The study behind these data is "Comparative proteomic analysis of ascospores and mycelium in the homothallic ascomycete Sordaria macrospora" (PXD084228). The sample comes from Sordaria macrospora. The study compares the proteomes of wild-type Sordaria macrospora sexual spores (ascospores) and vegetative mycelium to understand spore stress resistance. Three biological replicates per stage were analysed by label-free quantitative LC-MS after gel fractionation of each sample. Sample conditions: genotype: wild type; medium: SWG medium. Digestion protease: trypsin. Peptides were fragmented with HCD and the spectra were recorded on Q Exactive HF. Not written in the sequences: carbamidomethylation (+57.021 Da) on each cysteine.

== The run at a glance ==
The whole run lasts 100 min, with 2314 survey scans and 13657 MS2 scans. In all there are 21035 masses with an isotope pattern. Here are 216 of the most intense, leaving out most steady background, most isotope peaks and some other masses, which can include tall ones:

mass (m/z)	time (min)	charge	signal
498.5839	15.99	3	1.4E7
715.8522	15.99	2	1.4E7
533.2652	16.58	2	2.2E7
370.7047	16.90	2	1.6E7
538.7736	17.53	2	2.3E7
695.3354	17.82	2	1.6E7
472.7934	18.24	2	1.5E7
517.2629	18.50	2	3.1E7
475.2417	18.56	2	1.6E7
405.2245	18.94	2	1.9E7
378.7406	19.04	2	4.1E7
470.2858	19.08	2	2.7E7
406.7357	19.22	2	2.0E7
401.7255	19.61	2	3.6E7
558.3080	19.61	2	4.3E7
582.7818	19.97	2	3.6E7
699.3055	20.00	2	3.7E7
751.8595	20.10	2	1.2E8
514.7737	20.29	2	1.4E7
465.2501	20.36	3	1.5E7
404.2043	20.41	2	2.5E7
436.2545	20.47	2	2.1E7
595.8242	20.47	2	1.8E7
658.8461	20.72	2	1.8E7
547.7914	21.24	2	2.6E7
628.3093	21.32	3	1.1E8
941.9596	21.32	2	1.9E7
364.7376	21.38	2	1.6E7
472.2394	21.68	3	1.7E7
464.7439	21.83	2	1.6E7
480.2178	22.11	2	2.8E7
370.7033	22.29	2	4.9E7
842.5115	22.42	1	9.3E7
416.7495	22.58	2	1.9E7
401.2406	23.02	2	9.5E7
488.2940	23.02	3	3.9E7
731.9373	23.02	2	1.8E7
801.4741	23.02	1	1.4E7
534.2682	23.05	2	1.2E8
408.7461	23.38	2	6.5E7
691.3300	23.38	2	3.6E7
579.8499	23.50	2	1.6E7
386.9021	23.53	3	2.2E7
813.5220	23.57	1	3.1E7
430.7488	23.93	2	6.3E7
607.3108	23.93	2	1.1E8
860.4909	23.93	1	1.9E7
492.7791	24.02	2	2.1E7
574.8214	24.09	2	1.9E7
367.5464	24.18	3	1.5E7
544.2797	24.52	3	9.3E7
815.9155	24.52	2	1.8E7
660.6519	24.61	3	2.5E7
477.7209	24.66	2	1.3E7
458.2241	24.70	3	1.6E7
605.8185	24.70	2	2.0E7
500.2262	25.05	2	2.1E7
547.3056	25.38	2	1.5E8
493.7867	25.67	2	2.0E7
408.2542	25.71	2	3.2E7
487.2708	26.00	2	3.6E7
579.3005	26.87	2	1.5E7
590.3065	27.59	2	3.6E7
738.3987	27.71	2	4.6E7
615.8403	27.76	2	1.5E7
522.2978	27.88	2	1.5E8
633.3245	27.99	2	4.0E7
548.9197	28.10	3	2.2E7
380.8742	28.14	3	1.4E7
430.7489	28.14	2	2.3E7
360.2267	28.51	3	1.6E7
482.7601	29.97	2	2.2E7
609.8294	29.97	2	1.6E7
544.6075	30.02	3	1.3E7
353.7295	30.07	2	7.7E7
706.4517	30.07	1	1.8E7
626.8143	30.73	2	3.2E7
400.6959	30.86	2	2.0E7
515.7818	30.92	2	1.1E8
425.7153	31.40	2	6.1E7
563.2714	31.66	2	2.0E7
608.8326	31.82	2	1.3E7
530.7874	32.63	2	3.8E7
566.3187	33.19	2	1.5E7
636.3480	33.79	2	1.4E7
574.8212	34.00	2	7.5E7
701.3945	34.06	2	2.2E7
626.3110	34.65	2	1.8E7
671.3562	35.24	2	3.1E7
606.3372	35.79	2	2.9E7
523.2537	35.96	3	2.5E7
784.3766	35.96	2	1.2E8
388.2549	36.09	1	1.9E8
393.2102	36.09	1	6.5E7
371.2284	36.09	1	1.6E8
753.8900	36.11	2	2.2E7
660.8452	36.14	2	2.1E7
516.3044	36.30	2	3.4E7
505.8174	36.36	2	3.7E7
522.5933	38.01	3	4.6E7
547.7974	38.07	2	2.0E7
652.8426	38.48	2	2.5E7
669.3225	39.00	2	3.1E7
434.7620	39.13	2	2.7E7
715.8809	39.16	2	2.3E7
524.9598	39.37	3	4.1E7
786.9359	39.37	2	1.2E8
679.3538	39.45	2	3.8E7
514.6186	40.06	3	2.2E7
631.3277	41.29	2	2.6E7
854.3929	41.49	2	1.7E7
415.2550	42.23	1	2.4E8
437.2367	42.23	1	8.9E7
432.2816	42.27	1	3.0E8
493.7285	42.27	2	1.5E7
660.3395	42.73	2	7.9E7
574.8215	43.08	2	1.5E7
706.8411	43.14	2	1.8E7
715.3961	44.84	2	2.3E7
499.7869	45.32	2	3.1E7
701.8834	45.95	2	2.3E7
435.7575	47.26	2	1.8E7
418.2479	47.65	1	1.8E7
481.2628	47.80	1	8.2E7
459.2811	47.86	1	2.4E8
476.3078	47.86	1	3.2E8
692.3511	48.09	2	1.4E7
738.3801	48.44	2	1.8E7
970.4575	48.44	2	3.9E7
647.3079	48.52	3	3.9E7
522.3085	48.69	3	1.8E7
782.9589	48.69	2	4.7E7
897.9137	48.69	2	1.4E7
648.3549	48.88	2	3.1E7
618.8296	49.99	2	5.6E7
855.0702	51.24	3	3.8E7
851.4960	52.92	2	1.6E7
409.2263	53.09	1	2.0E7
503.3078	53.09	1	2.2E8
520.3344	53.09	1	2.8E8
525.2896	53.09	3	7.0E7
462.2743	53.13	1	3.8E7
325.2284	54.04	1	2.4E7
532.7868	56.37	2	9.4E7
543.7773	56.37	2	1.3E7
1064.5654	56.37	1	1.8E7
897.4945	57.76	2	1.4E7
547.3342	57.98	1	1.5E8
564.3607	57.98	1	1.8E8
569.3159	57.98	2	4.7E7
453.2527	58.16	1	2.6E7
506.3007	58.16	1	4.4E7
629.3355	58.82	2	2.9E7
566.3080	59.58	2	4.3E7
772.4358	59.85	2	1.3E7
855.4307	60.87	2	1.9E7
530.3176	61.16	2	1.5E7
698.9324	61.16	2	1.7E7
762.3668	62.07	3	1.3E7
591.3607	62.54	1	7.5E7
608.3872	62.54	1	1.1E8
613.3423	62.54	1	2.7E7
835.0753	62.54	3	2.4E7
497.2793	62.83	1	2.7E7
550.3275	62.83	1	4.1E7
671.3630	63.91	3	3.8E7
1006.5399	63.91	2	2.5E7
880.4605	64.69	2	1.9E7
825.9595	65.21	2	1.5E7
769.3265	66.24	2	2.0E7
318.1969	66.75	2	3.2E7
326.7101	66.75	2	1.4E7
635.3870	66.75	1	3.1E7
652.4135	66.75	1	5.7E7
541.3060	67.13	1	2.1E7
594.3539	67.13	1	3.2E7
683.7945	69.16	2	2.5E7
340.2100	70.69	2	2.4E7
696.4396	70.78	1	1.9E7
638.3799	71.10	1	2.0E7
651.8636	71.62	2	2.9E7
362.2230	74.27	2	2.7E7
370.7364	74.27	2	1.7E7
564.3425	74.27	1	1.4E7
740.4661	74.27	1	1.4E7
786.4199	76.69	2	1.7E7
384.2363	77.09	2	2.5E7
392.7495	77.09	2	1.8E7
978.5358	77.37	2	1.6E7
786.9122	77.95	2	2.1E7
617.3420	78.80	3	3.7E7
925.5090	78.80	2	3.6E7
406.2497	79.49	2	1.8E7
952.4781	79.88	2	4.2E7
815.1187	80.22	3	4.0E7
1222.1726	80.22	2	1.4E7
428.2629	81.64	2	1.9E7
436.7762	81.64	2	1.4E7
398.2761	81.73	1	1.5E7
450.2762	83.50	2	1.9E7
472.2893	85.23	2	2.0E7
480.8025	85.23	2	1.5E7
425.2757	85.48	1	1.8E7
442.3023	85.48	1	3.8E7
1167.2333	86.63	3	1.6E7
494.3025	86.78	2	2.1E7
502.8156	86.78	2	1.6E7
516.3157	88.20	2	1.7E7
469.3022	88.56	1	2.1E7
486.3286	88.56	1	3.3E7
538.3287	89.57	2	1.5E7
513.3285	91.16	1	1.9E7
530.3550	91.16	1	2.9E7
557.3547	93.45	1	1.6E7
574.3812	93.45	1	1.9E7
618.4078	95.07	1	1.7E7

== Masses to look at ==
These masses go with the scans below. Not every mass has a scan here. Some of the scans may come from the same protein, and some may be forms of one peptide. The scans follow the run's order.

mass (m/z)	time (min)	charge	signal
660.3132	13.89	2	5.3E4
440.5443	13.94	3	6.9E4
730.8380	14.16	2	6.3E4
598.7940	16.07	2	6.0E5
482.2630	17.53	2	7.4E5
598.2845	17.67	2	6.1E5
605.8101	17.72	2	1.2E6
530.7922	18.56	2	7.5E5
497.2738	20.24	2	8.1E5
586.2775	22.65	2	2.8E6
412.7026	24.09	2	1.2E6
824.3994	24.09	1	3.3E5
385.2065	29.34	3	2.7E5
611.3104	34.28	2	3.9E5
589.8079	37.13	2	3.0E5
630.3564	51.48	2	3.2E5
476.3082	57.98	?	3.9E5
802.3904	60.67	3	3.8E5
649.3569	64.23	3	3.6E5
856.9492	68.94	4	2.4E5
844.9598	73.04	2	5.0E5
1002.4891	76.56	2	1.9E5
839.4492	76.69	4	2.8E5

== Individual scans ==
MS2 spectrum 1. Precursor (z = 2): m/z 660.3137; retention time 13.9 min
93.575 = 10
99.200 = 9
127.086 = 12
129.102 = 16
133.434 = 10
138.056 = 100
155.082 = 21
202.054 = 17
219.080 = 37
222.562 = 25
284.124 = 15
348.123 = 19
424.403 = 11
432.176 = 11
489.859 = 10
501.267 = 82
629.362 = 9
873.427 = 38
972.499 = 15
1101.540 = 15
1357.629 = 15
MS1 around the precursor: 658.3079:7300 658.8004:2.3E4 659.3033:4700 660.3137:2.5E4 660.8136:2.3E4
Call: AM(+15.99)EVDEKPQEK
Posterior probability: 99%
Also possible: nothing close
Fragment matches: y4+ = 501.27 | y5+ = 629.36 | y7+ = 873.43 | y8+ = 972.50 | y9+ = 1101.54 | b2+ = 219.08 | b3+ = 348.12 | y1-H2O+ = 129.10 | b2-CH4SO+ = 155.08 | b3-CH4SO+ = 284.12

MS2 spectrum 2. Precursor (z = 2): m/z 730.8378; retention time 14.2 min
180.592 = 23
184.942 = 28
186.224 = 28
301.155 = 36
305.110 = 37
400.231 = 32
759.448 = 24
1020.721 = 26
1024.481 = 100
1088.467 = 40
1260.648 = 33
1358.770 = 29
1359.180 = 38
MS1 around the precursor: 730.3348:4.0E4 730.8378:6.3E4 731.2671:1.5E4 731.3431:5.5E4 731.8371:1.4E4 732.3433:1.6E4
Call: VSNAPDSNQM(+15.99)PQR with an M+1 precursor
Posterior probability: 75%
Also possible: something unlisted (25%)
Fragment matches: y3+ = 400.23 | y9+ = 1088.47 | b3+ = 301.16 | y9-CH4SO+ = 1024.48

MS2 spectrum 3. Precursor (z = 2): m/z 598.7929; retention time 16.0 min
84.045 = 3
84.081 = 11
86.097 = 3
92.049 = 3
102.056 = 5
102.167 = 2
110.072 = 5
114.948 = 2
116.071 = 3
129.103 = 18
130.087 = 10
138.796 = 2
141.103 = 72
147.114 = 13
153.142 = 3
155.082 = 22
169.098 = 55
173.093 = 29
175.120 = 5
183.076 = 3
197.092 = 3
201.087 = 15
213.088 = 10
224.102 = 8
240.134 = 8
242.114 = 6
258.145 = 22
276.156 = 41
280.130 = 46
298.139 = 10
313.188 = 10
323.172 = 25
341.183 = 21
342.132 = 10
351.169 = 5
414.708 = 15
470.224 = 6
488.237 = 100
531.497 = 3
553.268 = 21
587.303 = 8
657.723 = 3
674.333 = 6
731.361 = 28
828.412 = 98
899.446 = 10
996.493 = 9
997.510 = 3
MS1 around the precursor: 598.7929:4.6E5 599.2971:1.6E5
Call: EAPAPGSVPDEK
Posterior probability: 99%
Also possible: nothing close
Fragment matches: y1+ = 147.11 | y2+ = 276.16 | y4+ = 488.24 | y5+ = 587.30 | y6+ = 674.33 | y7+ = 731.36 | y8+ = 828.41 | y8++ = 414.71 | y9+ = 899.45 | y10+ = 996.49 | b2+ = 201.09 | b3+ = 298.14 | y1-H2O+ = 129.10 | y1-NH3+ = 130.09 | y2-H2O+ = 258.15 | y4-H2O+ = 470.22 | b2-H2O+ = 183.08 | b3-H2O+ = 280.13 | b4-H2O+ = 351.17 | a1+ = 102.06 | a2+ = 173.09 | int. AP-CO = 141.10 | int. PG = 155.08 | int. AP = 169.10 | int. PD = 213.09 | int. PGS-H2O = 224.10 | int. APA = 240.13 | int. PGS = 242.11 | int. PAPG = 323.17 | int. PGSV = 341.18 | int. PDE = 342.13 | immonium E-H2O = 84.05 | immonium K-NH3 = 84.08

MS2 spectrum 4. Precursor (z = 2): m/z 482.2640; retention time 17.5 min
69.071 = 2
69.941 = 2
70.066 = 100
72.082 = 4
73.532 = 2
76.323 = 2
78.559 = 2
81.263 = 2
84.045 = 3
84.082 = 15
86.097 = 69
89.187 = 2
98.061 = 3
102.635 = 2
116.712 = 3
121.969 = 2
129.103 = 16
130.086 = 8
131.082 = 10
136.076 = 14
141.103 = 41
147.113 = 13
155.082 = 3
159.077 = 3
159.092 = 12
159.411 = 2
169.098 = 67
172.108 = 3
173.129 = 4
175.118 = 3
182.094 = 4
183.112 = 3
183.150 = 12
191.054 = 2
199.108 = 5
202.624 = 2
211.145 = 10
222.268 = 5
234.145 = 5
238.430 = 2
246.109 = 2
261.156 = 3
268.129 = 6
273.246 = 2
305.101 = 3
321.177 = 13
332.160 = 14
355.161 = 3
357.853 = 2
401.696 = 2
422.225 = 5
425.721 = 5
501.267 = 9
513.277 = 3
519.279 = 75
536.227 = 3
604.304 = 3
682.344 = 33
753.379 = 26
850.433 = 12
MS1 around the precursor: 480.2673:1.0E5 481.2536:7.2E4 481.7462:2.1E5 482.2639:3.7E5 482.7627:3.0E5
Call: IPAYPTSSK
Posterior probability: 99%
Also possible: nothing close
Fragment matches: y1+ = 147.11 | y2+ = 234.15 | y3+ = 321.18 | y4+ = 422.23 | y5+ = 519.28 | y6+ = 682.34 | y7+ = 753.38 | y8+ = 850.43 | y8++ = 425.72 | b2+ = 211.15 | y1-H2O+ = 129.10 | y1-NH3+ = 130.09 | y5-H2O+ = 501.27 | a2+ = 183.15 | int. PA-CO = 141.10 | int. PA = 169.10 | int. PT = 199.11 | int. PAY = 332.16 | immonium P = 70.07 | immonium K-NH3 = 84.08 | immonium L/I = 86.10 | immonium Y = 136.08

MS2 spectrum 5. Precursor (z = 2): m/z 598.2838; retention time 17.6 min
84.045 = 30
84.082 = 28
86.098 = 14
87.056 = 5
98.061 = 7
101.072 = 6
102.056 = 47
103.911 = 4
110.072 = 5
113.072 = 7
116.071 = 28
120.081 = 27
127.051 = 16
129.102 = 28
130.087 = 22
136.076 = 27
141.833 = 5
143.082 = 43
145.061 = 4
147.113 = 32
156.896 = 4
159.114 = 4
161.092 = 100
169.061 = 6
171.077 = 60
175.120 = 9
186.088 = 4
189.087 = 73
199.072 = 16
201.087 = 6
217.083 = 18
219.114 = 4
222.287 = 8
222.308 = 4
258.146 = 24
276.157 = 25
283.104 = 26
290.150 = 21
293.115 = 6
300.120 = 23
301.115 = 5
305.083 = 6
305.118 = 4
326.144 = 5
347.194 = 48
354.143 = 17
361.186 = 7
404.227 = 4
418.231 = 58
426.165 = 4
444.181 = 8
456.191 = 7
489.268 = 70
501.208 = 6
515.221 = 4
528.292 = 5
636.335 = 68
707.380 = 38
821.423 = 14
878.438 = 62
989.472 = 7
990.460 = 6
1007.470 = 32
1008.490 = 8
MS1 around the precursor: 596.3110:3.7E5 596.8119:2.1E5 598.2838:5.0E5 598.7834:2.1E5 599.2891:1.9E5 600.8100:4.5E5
Call: TSEGNAFAAAEK
Posterior probability: 99%
Also possible: nothing close
Fragment matches: y1+ = 147.11 | y2+ = 276.16 | y3+ = 347.19 | y4+ = 418.23 | y5+ = 489.27 | y6+ = 636.34 | y7+ = 707.38 | y8+ = 821.42 | y9+ = 878.44 | b2+ = 189.09 | y1-H2O+ = 129.10 | y1-NH3+ = 130.09 | y2-H2O+ = 258.15 | y10-H2O+ = 989.47 | y10-NH3+ = 990.46 | b2-H2O+ = 171.08 | b3-H2O+ = 300.12 | a2+ = 161.09 | int. AA = 143.08 | int. NA = 186.09 | int. SE-H2O = 199.07 | int. AE = 201.09 | int. SE = 217.08 | int. AF = 219.11 | int. EGN-H2O = 283.10 | int. AFA = 290.15 | int. EGN = 301.12 | int. AFAA = 361.19 | immonium E-H2O = 84.05 | immonium K-NH3 = 84.08 | immonium N = 87.06 | immonium E = 102.06 | immonium F = 120.08

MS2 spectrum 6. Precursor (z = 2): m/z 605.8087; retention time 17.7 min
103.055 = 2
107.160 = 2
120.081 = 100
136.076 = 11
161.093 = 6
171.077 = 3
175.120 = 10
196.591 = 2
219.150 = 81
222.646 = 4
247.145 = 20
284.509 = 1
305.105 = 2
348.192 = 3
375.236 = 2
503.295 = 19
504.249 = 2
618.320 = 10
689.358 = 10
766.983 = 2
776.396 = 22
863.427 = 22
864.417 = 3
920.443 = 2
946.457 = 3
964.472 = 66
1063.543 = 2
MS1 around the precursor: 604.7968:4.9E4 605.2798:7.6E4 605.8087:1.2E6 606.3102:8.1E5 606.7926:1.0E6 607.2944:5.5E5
Call: FVTSSADQTVR
Posterior probability: 99%
Also possible: nothing close
Fragment matches: y1+ = 175.12 | y3+ = 375.24 | y4+ = 503.30 | y5+ = 618.32 | y6+ = 689.36 | y7+ = 776.40 | y8+ = 863.43 | y9+ = 964.47 | y10+ = 1063.54 | b2+ = 247.15 | b3+ = 348.19 | y9-H2O+ = 946.46 | b5-H2O+ = 504.25 | a2+ = 219.15 | immonium F = 120.08

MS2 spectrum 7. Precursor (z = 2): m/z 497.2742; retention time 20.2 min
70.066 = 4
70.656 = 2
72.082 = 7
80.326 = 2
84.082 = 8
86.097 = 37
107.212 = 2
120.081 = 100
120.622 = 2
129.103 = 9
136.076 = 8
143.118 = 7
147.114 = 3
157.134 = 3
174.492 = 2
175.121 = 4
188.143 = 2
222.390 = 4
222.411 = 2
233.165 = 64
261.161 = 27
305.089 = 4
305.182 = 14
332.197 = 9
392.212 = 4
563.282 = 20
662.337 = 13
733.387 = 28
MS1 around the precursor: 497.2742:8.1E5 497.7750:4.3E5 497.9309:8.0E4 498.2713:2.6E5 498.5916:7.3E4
Call: FLAVGNSTGK
Posterior probability: 99%
Also possible: nothing close
Fragment matches: y1+ = 147.11 | y3+ = 305.18 | y4+ = 392.21 | y6+ = 563.28 | y8+ = 733.39 | b2+ = 261.16 | b3+ = 332.20 | y1-H2O+ = 129.10 | a2+ = 233.17 | immonium V = 72.08 | immonium K-NH3 = 84.08 | immonium L/I = 86.10 | immonium F = 120.08

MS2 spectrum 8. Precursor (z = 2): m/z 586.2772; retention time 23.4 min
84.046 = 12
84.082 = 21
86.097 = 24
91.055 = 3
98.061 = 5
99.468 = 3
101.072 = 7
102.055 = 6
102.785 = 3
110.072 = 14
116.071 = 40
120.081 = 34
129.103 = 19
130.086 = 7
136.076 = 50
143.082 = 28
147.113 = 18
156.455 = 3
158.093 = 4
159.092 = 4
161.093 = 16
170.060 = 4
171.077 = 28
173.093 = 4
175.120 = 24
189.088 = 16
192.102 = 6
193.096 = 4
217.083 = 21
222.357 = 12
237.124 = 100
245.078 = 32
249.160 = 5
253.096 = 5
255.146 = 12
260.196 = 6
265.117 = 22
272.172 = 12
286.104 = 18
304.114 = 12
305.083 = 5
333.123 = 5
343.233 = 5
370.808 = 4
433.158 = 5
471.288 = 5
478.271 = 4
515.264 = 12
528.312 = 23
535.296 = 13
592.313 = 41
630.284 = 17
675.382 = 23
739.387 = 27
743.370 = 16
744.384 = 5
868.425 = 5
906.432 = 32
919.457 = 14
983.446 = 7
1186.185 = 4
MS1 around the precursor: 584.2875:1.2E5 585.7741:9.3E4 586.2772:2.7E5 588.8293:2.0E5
Call: STDEFGGAM(+15.99)LK
Posterior probability: 90%
Also possible: nothing close
Fragment matches: y1+ = 147.11 | y2+ = 260.20 | y4+ = 478.27 | y5+ = 535.30 | y6+ = 592.31 | y7+ = 739.39 | y8+ = 868.43 | y9+ = 983.45 | b2+ = 189.09 | b3+ = 304.11 | b4+ = 433.16 | y1-H2O+ = 129.10 | y1-NH3+ = 130.09 | y3-CH4SO+ = 343.23 | y6-CH4SO+ = 528.31 | y7-CH4SO+ = 675.38 | y9-CH4SO+ = 919.46 | b2-H2O+ = 171.08 | b3-H2O+ = 286.10 | a2+ = 161.09 | int. GGAM(+15.99) = 333.12 | immonium E-H2O = 84.05 | immonium K-NH3 = 84.08 | immonium L/I = 86.10 | immonium E = 102.06 | immonium F = 120.08

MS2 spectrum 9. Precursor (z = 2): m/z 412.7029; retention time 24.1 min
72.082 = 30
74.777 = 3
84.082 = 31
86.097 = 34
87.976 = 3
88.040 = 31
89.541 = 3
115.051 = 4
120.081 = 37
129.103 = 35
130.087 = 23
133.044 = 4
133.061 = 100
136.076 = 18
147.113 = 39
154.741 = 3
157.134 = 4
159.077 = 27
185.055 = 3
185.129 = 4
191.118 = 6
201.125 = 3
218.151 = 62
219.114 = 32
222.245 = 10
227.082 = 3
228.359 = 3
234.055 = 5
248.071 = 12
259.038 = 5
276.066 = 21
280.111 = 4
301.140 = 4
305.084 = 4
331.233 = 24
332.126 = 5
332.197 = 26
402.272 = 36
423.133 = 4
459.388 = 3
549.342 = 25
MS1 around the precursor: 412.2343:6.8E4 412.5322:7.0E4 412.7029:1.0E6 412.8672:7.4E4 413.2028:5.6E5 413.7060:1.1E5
Call: DCFALAK
Posterior probability: 99%
Also possible: nothing close
Fragment matches: y1+ = 147.11 | y2+ = 218.15 | y3+ = 331.23 | y4+ = 402.27 | y5+ = 549.34 | b2+ = 276.07 | b3+ = 423.13 | y1-H2O+ = 129.10 | y1-NH3+ = 130.09 | y2-NH3+ = 201.13 | a1+ = 88.04 | a2+ = 248.07 | int. AL-CO = 157.13 | int. AL = 185.13 | int. FA-CO = 191.12 | int. FA = 219.11 | int. FAL = 332.20 | immonium K-NH3 = 84.08 | immonium L/I = 86.10 | immonium F = 120.08 | immonium C(cam) = 133.04

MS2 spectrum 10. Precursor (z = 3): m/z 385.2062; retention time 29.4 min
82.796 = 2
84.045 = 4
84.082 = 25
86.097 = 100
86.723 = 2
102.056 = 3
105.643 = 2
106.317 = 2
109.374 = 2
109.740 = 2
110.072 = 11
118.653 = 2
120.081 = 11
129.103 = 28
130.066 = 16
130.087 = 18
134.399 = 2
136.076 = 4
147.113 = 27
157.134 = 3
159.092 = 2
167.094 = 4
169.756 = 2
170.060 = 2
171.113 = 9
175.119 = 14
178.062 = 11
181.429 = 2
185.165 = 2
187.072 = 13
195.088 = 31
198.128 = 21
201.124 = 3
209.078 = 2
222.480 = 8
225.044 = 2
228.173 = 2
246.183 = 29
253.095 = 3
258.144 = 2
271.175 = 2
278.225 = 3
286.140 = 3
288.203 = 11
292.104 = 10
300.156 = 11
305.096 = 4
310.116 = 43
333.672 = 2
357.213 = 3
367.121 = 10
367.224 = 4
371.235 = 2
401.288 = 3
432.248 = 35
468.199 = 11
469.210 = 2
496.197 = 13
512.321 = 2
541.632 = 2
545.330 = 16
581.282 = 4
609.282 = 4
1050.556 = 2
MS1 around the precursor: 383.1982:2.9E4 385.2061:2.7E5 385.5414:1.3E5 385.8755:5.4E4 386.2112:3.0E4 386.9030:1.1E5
Call: GHDWIIGEVK
Posterior probability: 99%
Also possible: nothing close
Fragment matches: y1+ = 147.11 | y2+ = 246.18 | y4+ = 432.25 | y5+ = 545.33 | b2+ = 195.09 | b3+ = 310.12 | b4+ = 496.20 | b5+ = 609.28 | y1-H2O+ = 129.10 | y1-NH3+ = 130.09 | y2-H2O+ = 228.17 | y3-H2O+ = 357.21 | b3-H2O+ = 292.10 | a2+ = 167.09 | a4+ = 468.20 | a5+ = 581.28 | int. IG = 171.11 | int. GE = 187.07 | int. HD = 253.10 | int. GEV = 286.14 | int. IGE = 300.16 | immonium E-H2O = 84.05 | immonium K-NH3 = 84.08 | immonium L/I = 86.10 | immonium E = 102.06 | immonium H = 110.07 | immonium W = 159.09

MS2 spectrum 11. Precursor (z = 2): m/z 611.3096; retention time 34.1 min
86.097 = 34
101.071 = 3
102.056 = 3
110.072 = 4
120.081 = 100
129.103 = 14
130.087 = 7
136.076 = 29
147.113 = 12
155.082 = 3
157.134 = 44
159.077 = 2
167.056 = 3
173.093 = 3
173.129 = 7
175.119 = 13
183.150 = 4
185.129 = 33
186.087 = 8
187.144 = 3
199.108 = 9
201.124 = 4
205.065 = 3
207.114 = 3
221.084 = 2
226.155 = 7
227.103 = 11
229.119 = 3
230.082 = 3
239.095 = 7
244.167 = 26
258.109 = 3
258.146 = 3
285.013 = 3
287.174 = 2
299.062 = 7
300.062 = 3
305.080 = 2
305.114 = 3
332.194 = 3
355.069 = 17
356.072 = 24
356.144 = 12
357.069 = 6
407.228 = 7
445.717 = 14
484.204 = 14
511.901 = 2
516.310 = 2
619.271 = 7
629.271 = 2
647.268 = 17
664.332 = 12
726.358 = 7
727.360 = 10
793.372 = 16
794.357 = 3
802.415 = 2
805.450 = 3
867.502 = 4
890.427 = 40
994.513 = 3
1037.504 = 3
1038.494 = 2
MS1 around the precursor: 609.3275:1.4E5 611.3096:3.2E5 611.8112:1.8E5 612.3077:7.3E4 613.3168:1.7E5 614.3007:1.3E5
Call: ALFPEEQYPK
Posterior probability: 99%
Also possible: nothing close
Fragment matches: y1+ = 147.11 | y2+ = 244.17 | y3+ = 407.23 | y5+ = 664.33 | y6+ = 793.37 | y7+ = 890.43 | y7++ = 445.72 | y8+ = 1037.50 | b2+ = 185.13 | b3+ = 332.19 | y1-H2O+ = 129.10 | y1-NH3+ = 130.09 | y2-H2O+ = 226.16 | a2+ = 157.13 | int. PE-CO = 199.11 | int. PE = 227.10 | int. EQ = 258.11 | int. PEE = 356.14 | int. PEEQ = 484.20 | int. PEEQY = 647.27 | immonium L/I = 86.10 | immonium Q = 101.07 | immonium E = 102.06 | immonium F = 120.08 | immonium Y = 136.08

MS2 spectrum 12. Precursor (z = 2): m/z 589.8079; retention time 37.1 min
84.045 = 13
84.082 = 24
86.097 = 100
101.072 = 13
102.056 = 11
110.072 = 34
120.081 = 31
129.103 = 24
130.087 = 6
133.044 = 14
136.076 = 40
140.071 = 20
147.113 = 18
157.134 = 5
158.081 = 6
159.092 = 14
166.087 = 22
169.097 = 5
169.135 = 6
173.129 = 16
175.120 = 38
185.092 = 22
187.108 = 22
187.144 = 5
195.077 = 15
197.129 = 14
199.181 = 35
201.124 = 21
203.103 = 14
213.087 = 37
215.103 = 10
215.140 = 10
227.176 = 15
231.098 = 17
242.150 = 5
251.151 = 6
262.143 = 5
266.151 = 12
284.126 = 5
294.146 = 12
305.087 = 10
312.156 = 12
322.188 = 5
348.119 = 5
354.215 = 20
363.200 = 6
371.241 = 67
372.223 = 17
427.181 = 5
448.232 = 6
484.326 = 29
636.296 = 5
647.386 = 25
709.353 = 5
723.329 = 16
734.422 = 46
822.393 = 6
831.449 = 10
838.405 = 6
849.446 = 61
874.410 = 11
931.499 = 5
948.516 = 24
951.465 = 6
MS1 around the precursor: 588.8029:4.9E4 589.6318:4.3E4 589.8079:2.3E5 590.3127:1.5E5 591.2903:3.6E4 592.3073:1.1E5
Call: ETVDSYLPVR
Posterior probability: 99%
Also possible: nothing close
Fragment matches: y1+ = 175.12 | y3+ = 371.24 | y4+ = 484.33 | y5+ = 647.39 | y6+ = 734.42 | y7+ = 849.45 | y8+ = 948.52 | b2+ = 231.10 | y3-NH3+ = 354.22 | y8-NH3+ = 931.50 | b2-H2O+ = 213.09 | b3-H2O+ = 312.16 | b4-H2O+ = 427.18 | a1+ = 102.06 | a2+ = 203.10 | int. PV-CO = 169.14 | int. TV-CO = 173.13 | int. VD-CO = 187.11 | int. PV = 197.13 | int. TV = 201.12 | int. VD = 215.10 | immonium E-H2O = 84.05 | immonium L/I = 86.10 | immonium Y = 136.08

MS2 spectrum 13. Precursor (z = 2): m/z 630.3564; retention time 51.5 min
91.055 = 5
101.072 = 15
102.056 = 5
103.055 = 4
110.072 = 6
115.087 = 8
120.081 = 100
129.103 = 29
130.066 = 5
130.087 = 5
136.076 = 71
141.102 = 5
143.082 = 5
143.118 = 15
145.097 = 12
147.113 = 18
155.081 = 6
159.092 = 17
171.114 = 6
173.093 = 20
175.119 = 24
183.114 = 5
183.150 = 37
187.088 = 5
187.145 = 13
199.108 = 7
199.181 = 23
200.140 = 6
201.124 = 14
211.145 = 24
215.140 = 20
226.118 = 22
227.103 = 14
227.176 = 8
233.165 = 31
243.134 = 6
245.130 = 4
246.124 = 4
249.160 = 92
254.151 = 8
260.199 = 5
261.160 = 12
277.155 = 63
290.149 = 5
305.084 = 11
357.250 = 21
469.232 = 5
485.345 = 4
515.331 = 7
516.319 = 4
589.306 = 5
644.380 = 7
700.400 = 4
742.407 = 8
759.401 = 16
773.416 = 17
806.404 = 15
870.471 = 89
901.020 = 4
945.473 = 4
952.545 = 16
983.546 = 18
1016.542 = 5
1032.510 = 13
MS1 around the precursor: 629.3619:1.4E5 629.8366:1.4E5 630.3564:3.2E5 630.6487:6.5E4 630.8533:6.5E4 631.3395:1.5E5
Call: YLLPEELVQR
Posterior probability: 99%
Also possible: nothing close
Fragment matches: y1+ = 175.12 | y4+ = 515.33 | y5+ = 644.38 | y6+ = 773.42 | y7+ = 870.47 | y8+ = 983.55 | b2+ = 277.16 | a2+ = 249.16 | int. LPEE = 469.23 | immonium Q = 101.07 | immonium E = 102.06 | immonium Y = 136.08

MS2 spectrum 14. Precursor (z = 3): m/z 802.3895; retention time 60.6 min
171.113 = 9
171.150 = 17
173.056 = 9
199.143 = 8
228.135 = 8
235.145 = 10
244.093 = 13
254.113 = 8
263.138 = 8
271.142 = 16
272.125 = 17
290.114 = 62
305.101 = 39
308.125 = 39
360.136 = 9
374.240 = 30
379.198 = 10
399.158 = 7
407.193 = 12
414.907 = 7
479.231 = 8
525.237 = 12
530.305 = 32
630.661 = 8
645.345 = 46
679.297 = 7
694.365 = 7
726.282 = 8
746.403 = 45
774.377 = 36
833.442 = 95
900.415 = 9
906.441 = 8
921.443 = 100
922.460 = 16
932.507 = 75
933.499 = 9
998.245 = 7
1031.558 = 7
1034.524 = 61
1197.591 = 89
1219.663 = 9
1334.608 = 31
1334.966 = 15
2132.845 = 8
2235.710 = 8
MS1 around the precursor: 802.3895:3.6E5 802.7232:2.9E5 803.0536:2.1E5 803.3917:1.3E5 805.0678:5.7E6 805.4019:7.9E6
Call: DGVNGVAWTEEDTVVSTGVDGAVK
Posterior probability: 90%
Also possible: nothing close
Fragment matches: y4+ = 374.24 | y7+ = 645.35 | y8+ = 746.40 | y9+ = 833.44 | y10+ = 932.51 | y11+ = 1031.56 | b2+ = 173.06 | b3+ = 272.13 | b9+ = 900.42 | b3-H2O+ = 254.11 | b6-NH3+ = 525.24 | int. GVA = 228.14 | int. DGA = 244.09 | int. GVN = 271.14

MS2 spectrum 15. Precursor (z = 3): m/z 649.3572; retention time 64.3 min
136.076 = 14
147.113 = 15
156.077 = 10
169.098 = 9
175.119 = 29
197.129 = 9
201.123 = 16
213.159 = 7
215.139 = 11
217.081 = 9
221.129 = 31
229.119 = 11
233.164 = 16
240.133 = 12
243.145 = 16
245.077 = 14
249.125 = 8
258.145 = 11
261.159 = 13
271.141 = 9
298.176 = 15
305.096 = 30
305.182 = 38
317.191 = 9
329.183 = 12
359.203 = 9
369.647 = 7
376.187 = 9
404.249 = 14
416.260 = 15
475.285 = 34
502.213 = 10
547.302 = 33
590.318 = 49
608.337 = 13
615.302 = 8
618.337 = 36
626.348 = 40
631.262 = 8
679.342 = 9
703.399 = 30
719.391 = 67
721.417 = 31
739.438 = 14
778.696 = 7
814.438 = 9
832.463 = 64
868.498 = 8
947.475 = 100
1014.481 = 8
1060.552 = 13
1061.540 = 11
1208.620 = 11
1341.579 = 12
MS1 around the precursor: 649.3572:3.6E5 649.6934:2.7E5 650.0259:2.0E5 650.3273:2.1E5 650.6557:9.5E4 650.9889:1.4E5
Call: EKAPSIIFIDELDAVGTK
Posterior probability: 99%
Also possible: nothing close
Fragment matches: y1+ = 147.11 | y3+ = 305.18 | y4+ = 404.25 | y5+ = 475.29 | y6+ = 590.32 | y7+ = 703.40 | y9+ = 947.48 | y10+ = 1060.55 | b2+ = 258.15 | b3+ = 329.18 | b6+ = 626.35 | b7+ = 739.44 | y8-H2O+ = 814.44 | b2-H2O+ = 240.13 | b6-H2O+ = 608.34 | b7-H2O+ = 721.42 | b8-H2O+ = 868.50 | int. AP = 169.10 | int. SI = 201.12 | int. DE-CO = 217.08 | int. ID = 229.12 | int. IF-CO = 233.16 | int. DE = 245.08 | int. IF = 261.16 | int. PSI = 298.18 | int. FID = 376.19

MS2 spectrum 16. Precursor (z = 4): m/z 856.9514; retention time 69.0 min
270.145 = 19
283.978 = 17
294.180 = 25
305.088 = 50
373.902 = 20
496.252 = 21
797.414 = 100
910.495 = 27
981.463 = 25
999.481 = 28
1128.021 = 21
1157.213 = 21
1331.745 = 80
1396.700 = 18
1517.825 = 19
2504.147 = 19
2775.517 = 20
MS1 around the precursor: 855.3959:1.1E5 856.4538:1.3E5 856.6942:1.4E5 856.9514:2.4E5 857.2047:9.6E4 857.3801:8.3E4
Call: IHTLSSSDGTLSSQPITVLTTSSAQISTLSFSR with an M+2 precursor
Posterior probability: 55%
Also possible: something unlisted (45%)
Fragment matches: y4+ = 496.25 | y7+ = 797.41 | y8+ = 910.50 | b10+ = 999.48 | b10-H2O+ = 981.46

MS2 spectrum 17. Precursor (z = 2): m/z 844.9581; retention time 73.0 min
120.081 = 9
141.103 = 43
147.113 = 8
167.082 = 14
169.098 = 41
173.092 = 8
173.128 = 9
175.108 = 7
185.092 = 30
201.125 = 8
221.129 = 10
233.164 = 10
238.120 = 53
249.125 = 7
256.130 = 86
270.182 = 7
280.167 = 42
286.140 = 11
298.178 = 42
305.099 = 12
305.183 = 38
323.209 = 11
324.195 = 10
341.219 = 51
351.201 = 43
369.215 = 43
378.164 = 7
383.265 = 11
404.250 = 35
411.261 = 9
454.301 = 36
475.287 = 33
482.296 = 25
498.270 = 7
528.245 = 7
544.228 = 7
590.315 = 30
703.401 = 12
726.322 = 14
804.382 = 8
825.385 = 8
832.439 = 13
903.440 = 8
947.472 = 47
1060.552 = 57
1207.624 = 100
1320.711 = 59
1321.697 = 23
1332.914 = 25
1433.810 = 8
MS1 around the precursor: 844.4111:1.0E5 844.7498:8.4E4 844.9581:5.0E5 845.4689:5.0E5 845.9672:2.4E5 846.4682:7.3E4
Relative to scan 15, this peptide measures about 257.15 Da lighter. Recurring here: that scan's y1+, y3+, y4+, y5+, y6+, y7+, y9+ and y10+. Moved by the same mass: that scan's b7+ to 482.30 (b5+ here).
Call: APSIIFIDELDAVGTK
Posterior probability: 99%
Also possible: nothing close
Fragment matches: y1+ = 147.11 | y3+ = 305.18 | y4+ = 404.25 | y5+ = 475.29 | y6+ = 590.32 | y7+ = 703.40 | y8+ = 832.44 | y9+ = 947.47 | y10+ = 1060.55 | y11+ = 1207.62 | y12+ = 1320.71 | y13+ = 1433.81 | b2+ = 169.10 | b3+ = 256.13 | b4+ = 369.22 | b5+ = 482.30 | b3-H2O+ = 238.12 | b4-H2O+ = 351.20 | a2+ = 141.10 | a4+ = 341.22 | a5+ = 454.30 | int. PS-H2O = 167.08 | int. SI-CO = 173.13 | int. PS = 185.09 | int. SI = 201.13 | int. PSI-H2O = 280.17 | int. DAV = 286.14 | int. PSI = 298.18 | int. PSII = 411.26 | immonium F = 120.08

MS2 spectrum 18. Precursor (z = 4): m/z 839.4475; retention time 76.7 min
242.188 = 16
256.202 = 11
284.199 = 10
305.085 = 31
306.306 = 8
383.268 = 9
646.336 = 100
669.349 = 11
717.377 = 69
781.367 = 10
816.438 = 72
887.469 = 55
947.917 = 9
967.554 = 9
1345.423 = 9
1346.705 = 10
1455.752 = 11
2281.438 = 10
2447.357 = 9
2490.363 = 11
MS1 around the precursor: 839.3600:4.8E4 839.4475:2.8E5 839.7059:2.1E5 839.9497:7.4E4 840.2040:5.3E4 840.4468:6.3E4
Call: LKPPFPAAVGLFGCPSTVAN(+0.98)VETIAVAPTICR
Posterior probability: 40%
Also possible: LKPPFPAAVGLFGCPSTVANVETIAVAPTICR with an M+1 precursor (15%); something unlisted (45%)
Fragment matches under the best match: y5+ = 646.34 | y6+ = 717.38 | y7+ = 816.44 | y8+ = 887.47 | b2+ = 242.19 | b27-NH3++ = 1346.71 | int. IAV = 284.20

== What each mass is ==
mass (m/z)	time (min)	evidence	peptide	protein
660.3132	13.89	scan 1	AM(+15.99)EVDEKPQEK	26S proteasome regulatory subunit 6A (A0A8S8ZH55)
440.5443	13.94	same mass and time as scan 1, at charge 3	AM(+15.99)EVDEKPQEK	26S proteasome regulatory subunit 6A (A0A8S8ZH55)
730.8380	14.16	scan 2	VSNAPDSNQM(+15.99)PQR with an M+1 precursor (uncertain)	FAD-binding domain-containing protein (A0A8S8ZC57), if the peptide is right
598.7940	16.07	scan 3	EAPAPGSVPDEK	SGT1 protein (A0A8S9A196)
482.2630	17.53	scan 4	IPAYPTSSK	SGT1 protein (A0A8S9A196)
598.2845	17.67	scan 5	TSEGNAFAAAEK	SGT1 protein (A0A8S9A196)
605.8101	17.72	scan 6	FVTSSADQTVR	Anaphase-promoting complex subunit 4-like WD40 domain-containing protein (A0A8S8ZWC2)
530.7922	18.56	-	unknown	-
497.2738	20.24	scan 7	FLAVGNSTGK	Anaphase-promoting complex subunit 4-like WD40 domain-containing protein (A0A8S8ZWC2)
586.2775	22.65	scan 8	STDEFGGAM(+15.99)LK	26S proteasome regulatory subunit 6A (A0A8S8ZH55)
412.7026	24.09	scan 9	DCFALAK	26S proteasome regulatory subunit 6A (A0A8S8ZH55)
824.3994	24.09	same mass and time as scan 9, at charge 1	DCFALAK	26S proteasome regulatory subunit 6A (A0A8S8ZH55)
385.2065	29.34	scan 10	GHDWIIGEVK	NADH dehydrogenase [ubiquinone] flavoprotein 1, mitochondrial (A0A8S8ZWM4)
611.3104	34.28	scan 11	ALFPEEQYPK	FAD-binding domain-containing protein (A0A8S8ZC57)
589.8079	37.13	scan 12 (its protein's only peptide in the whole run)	ETVDSYLPVR	Chorismate synthase (A0A8S8ZSF5) (rests on one peptide)
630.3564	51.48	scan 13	YLLPEELVQR	FAD-binding domain-containing protein (A0A8S8ZC57)
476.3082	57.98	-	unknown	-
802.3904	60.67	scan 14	DGVNGVAWTEEDTVVSTGVDGAVK	Anaphase-promoting complex subunit 4-like WD40 domain-containing protein (A0A8S8ZWC2)
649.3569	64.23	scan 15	EKAPSIIFIDELDAVGTK	26S proteasome regulatory subunit 6A (A0A8S8ZH55)
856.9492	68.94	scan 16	IHTLSSSDGTLSSQPITVLTTSSAQISTLSFSR with an M+2 precursor (uncertain)	Anaphase-promoting complex subunit 4-like WD40 domain-containing protein (A0A8S8ZWC2), if the peptide is right
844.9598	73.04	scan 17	APSIIFIDELDAVGTK	26S proteasome regulatory subunit 6A (A0A8S8ZH55)
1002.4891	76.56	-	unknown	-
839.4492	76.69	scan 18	LKPPFPAAVGLFGCPSTVAN(+0.98)VETIAVAPTICR (only a guess)	NADH dehydrogenase [ubiquinone] flavoprotein 1, mitochondrial (A0A8S8ZWM4), if the peptide is right

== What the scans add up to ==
- Scans 1, 8, 9, 15 and 17: 5 peptides of 26S proteasome regulatory subunit 6A (SMACR_07333, A0A8S8ZH55). These scans cover residues 195-205, 291-315 and 408-418 of its 460 residues.
- Scans 3, 4 and 5: 3 peptides of SGT1 protein (SMACR_03192, A0A8S9A196). These scans cover residues 149-160, 230-241 and 378-386 of its 466 residues.
- Scans 6, 7 and 14: 3 peptides of Anaphase-promoting complex subunit 4-like WD40 domain-containing protein (SMACR_06119, A0A8S8ZWC2). These scans cover residues 247-257, 511-520 and 584-607 of its 615 residues. Scan 16 may belong here too.
- Scans 11 and 13: 2 peptides of FAD-binding domain-containing protein (SMACR_08433, A0A8S8ZC57). These scans cover residues 79-88 and 191-200 of its 442 residues. Scan 2 may belong here too.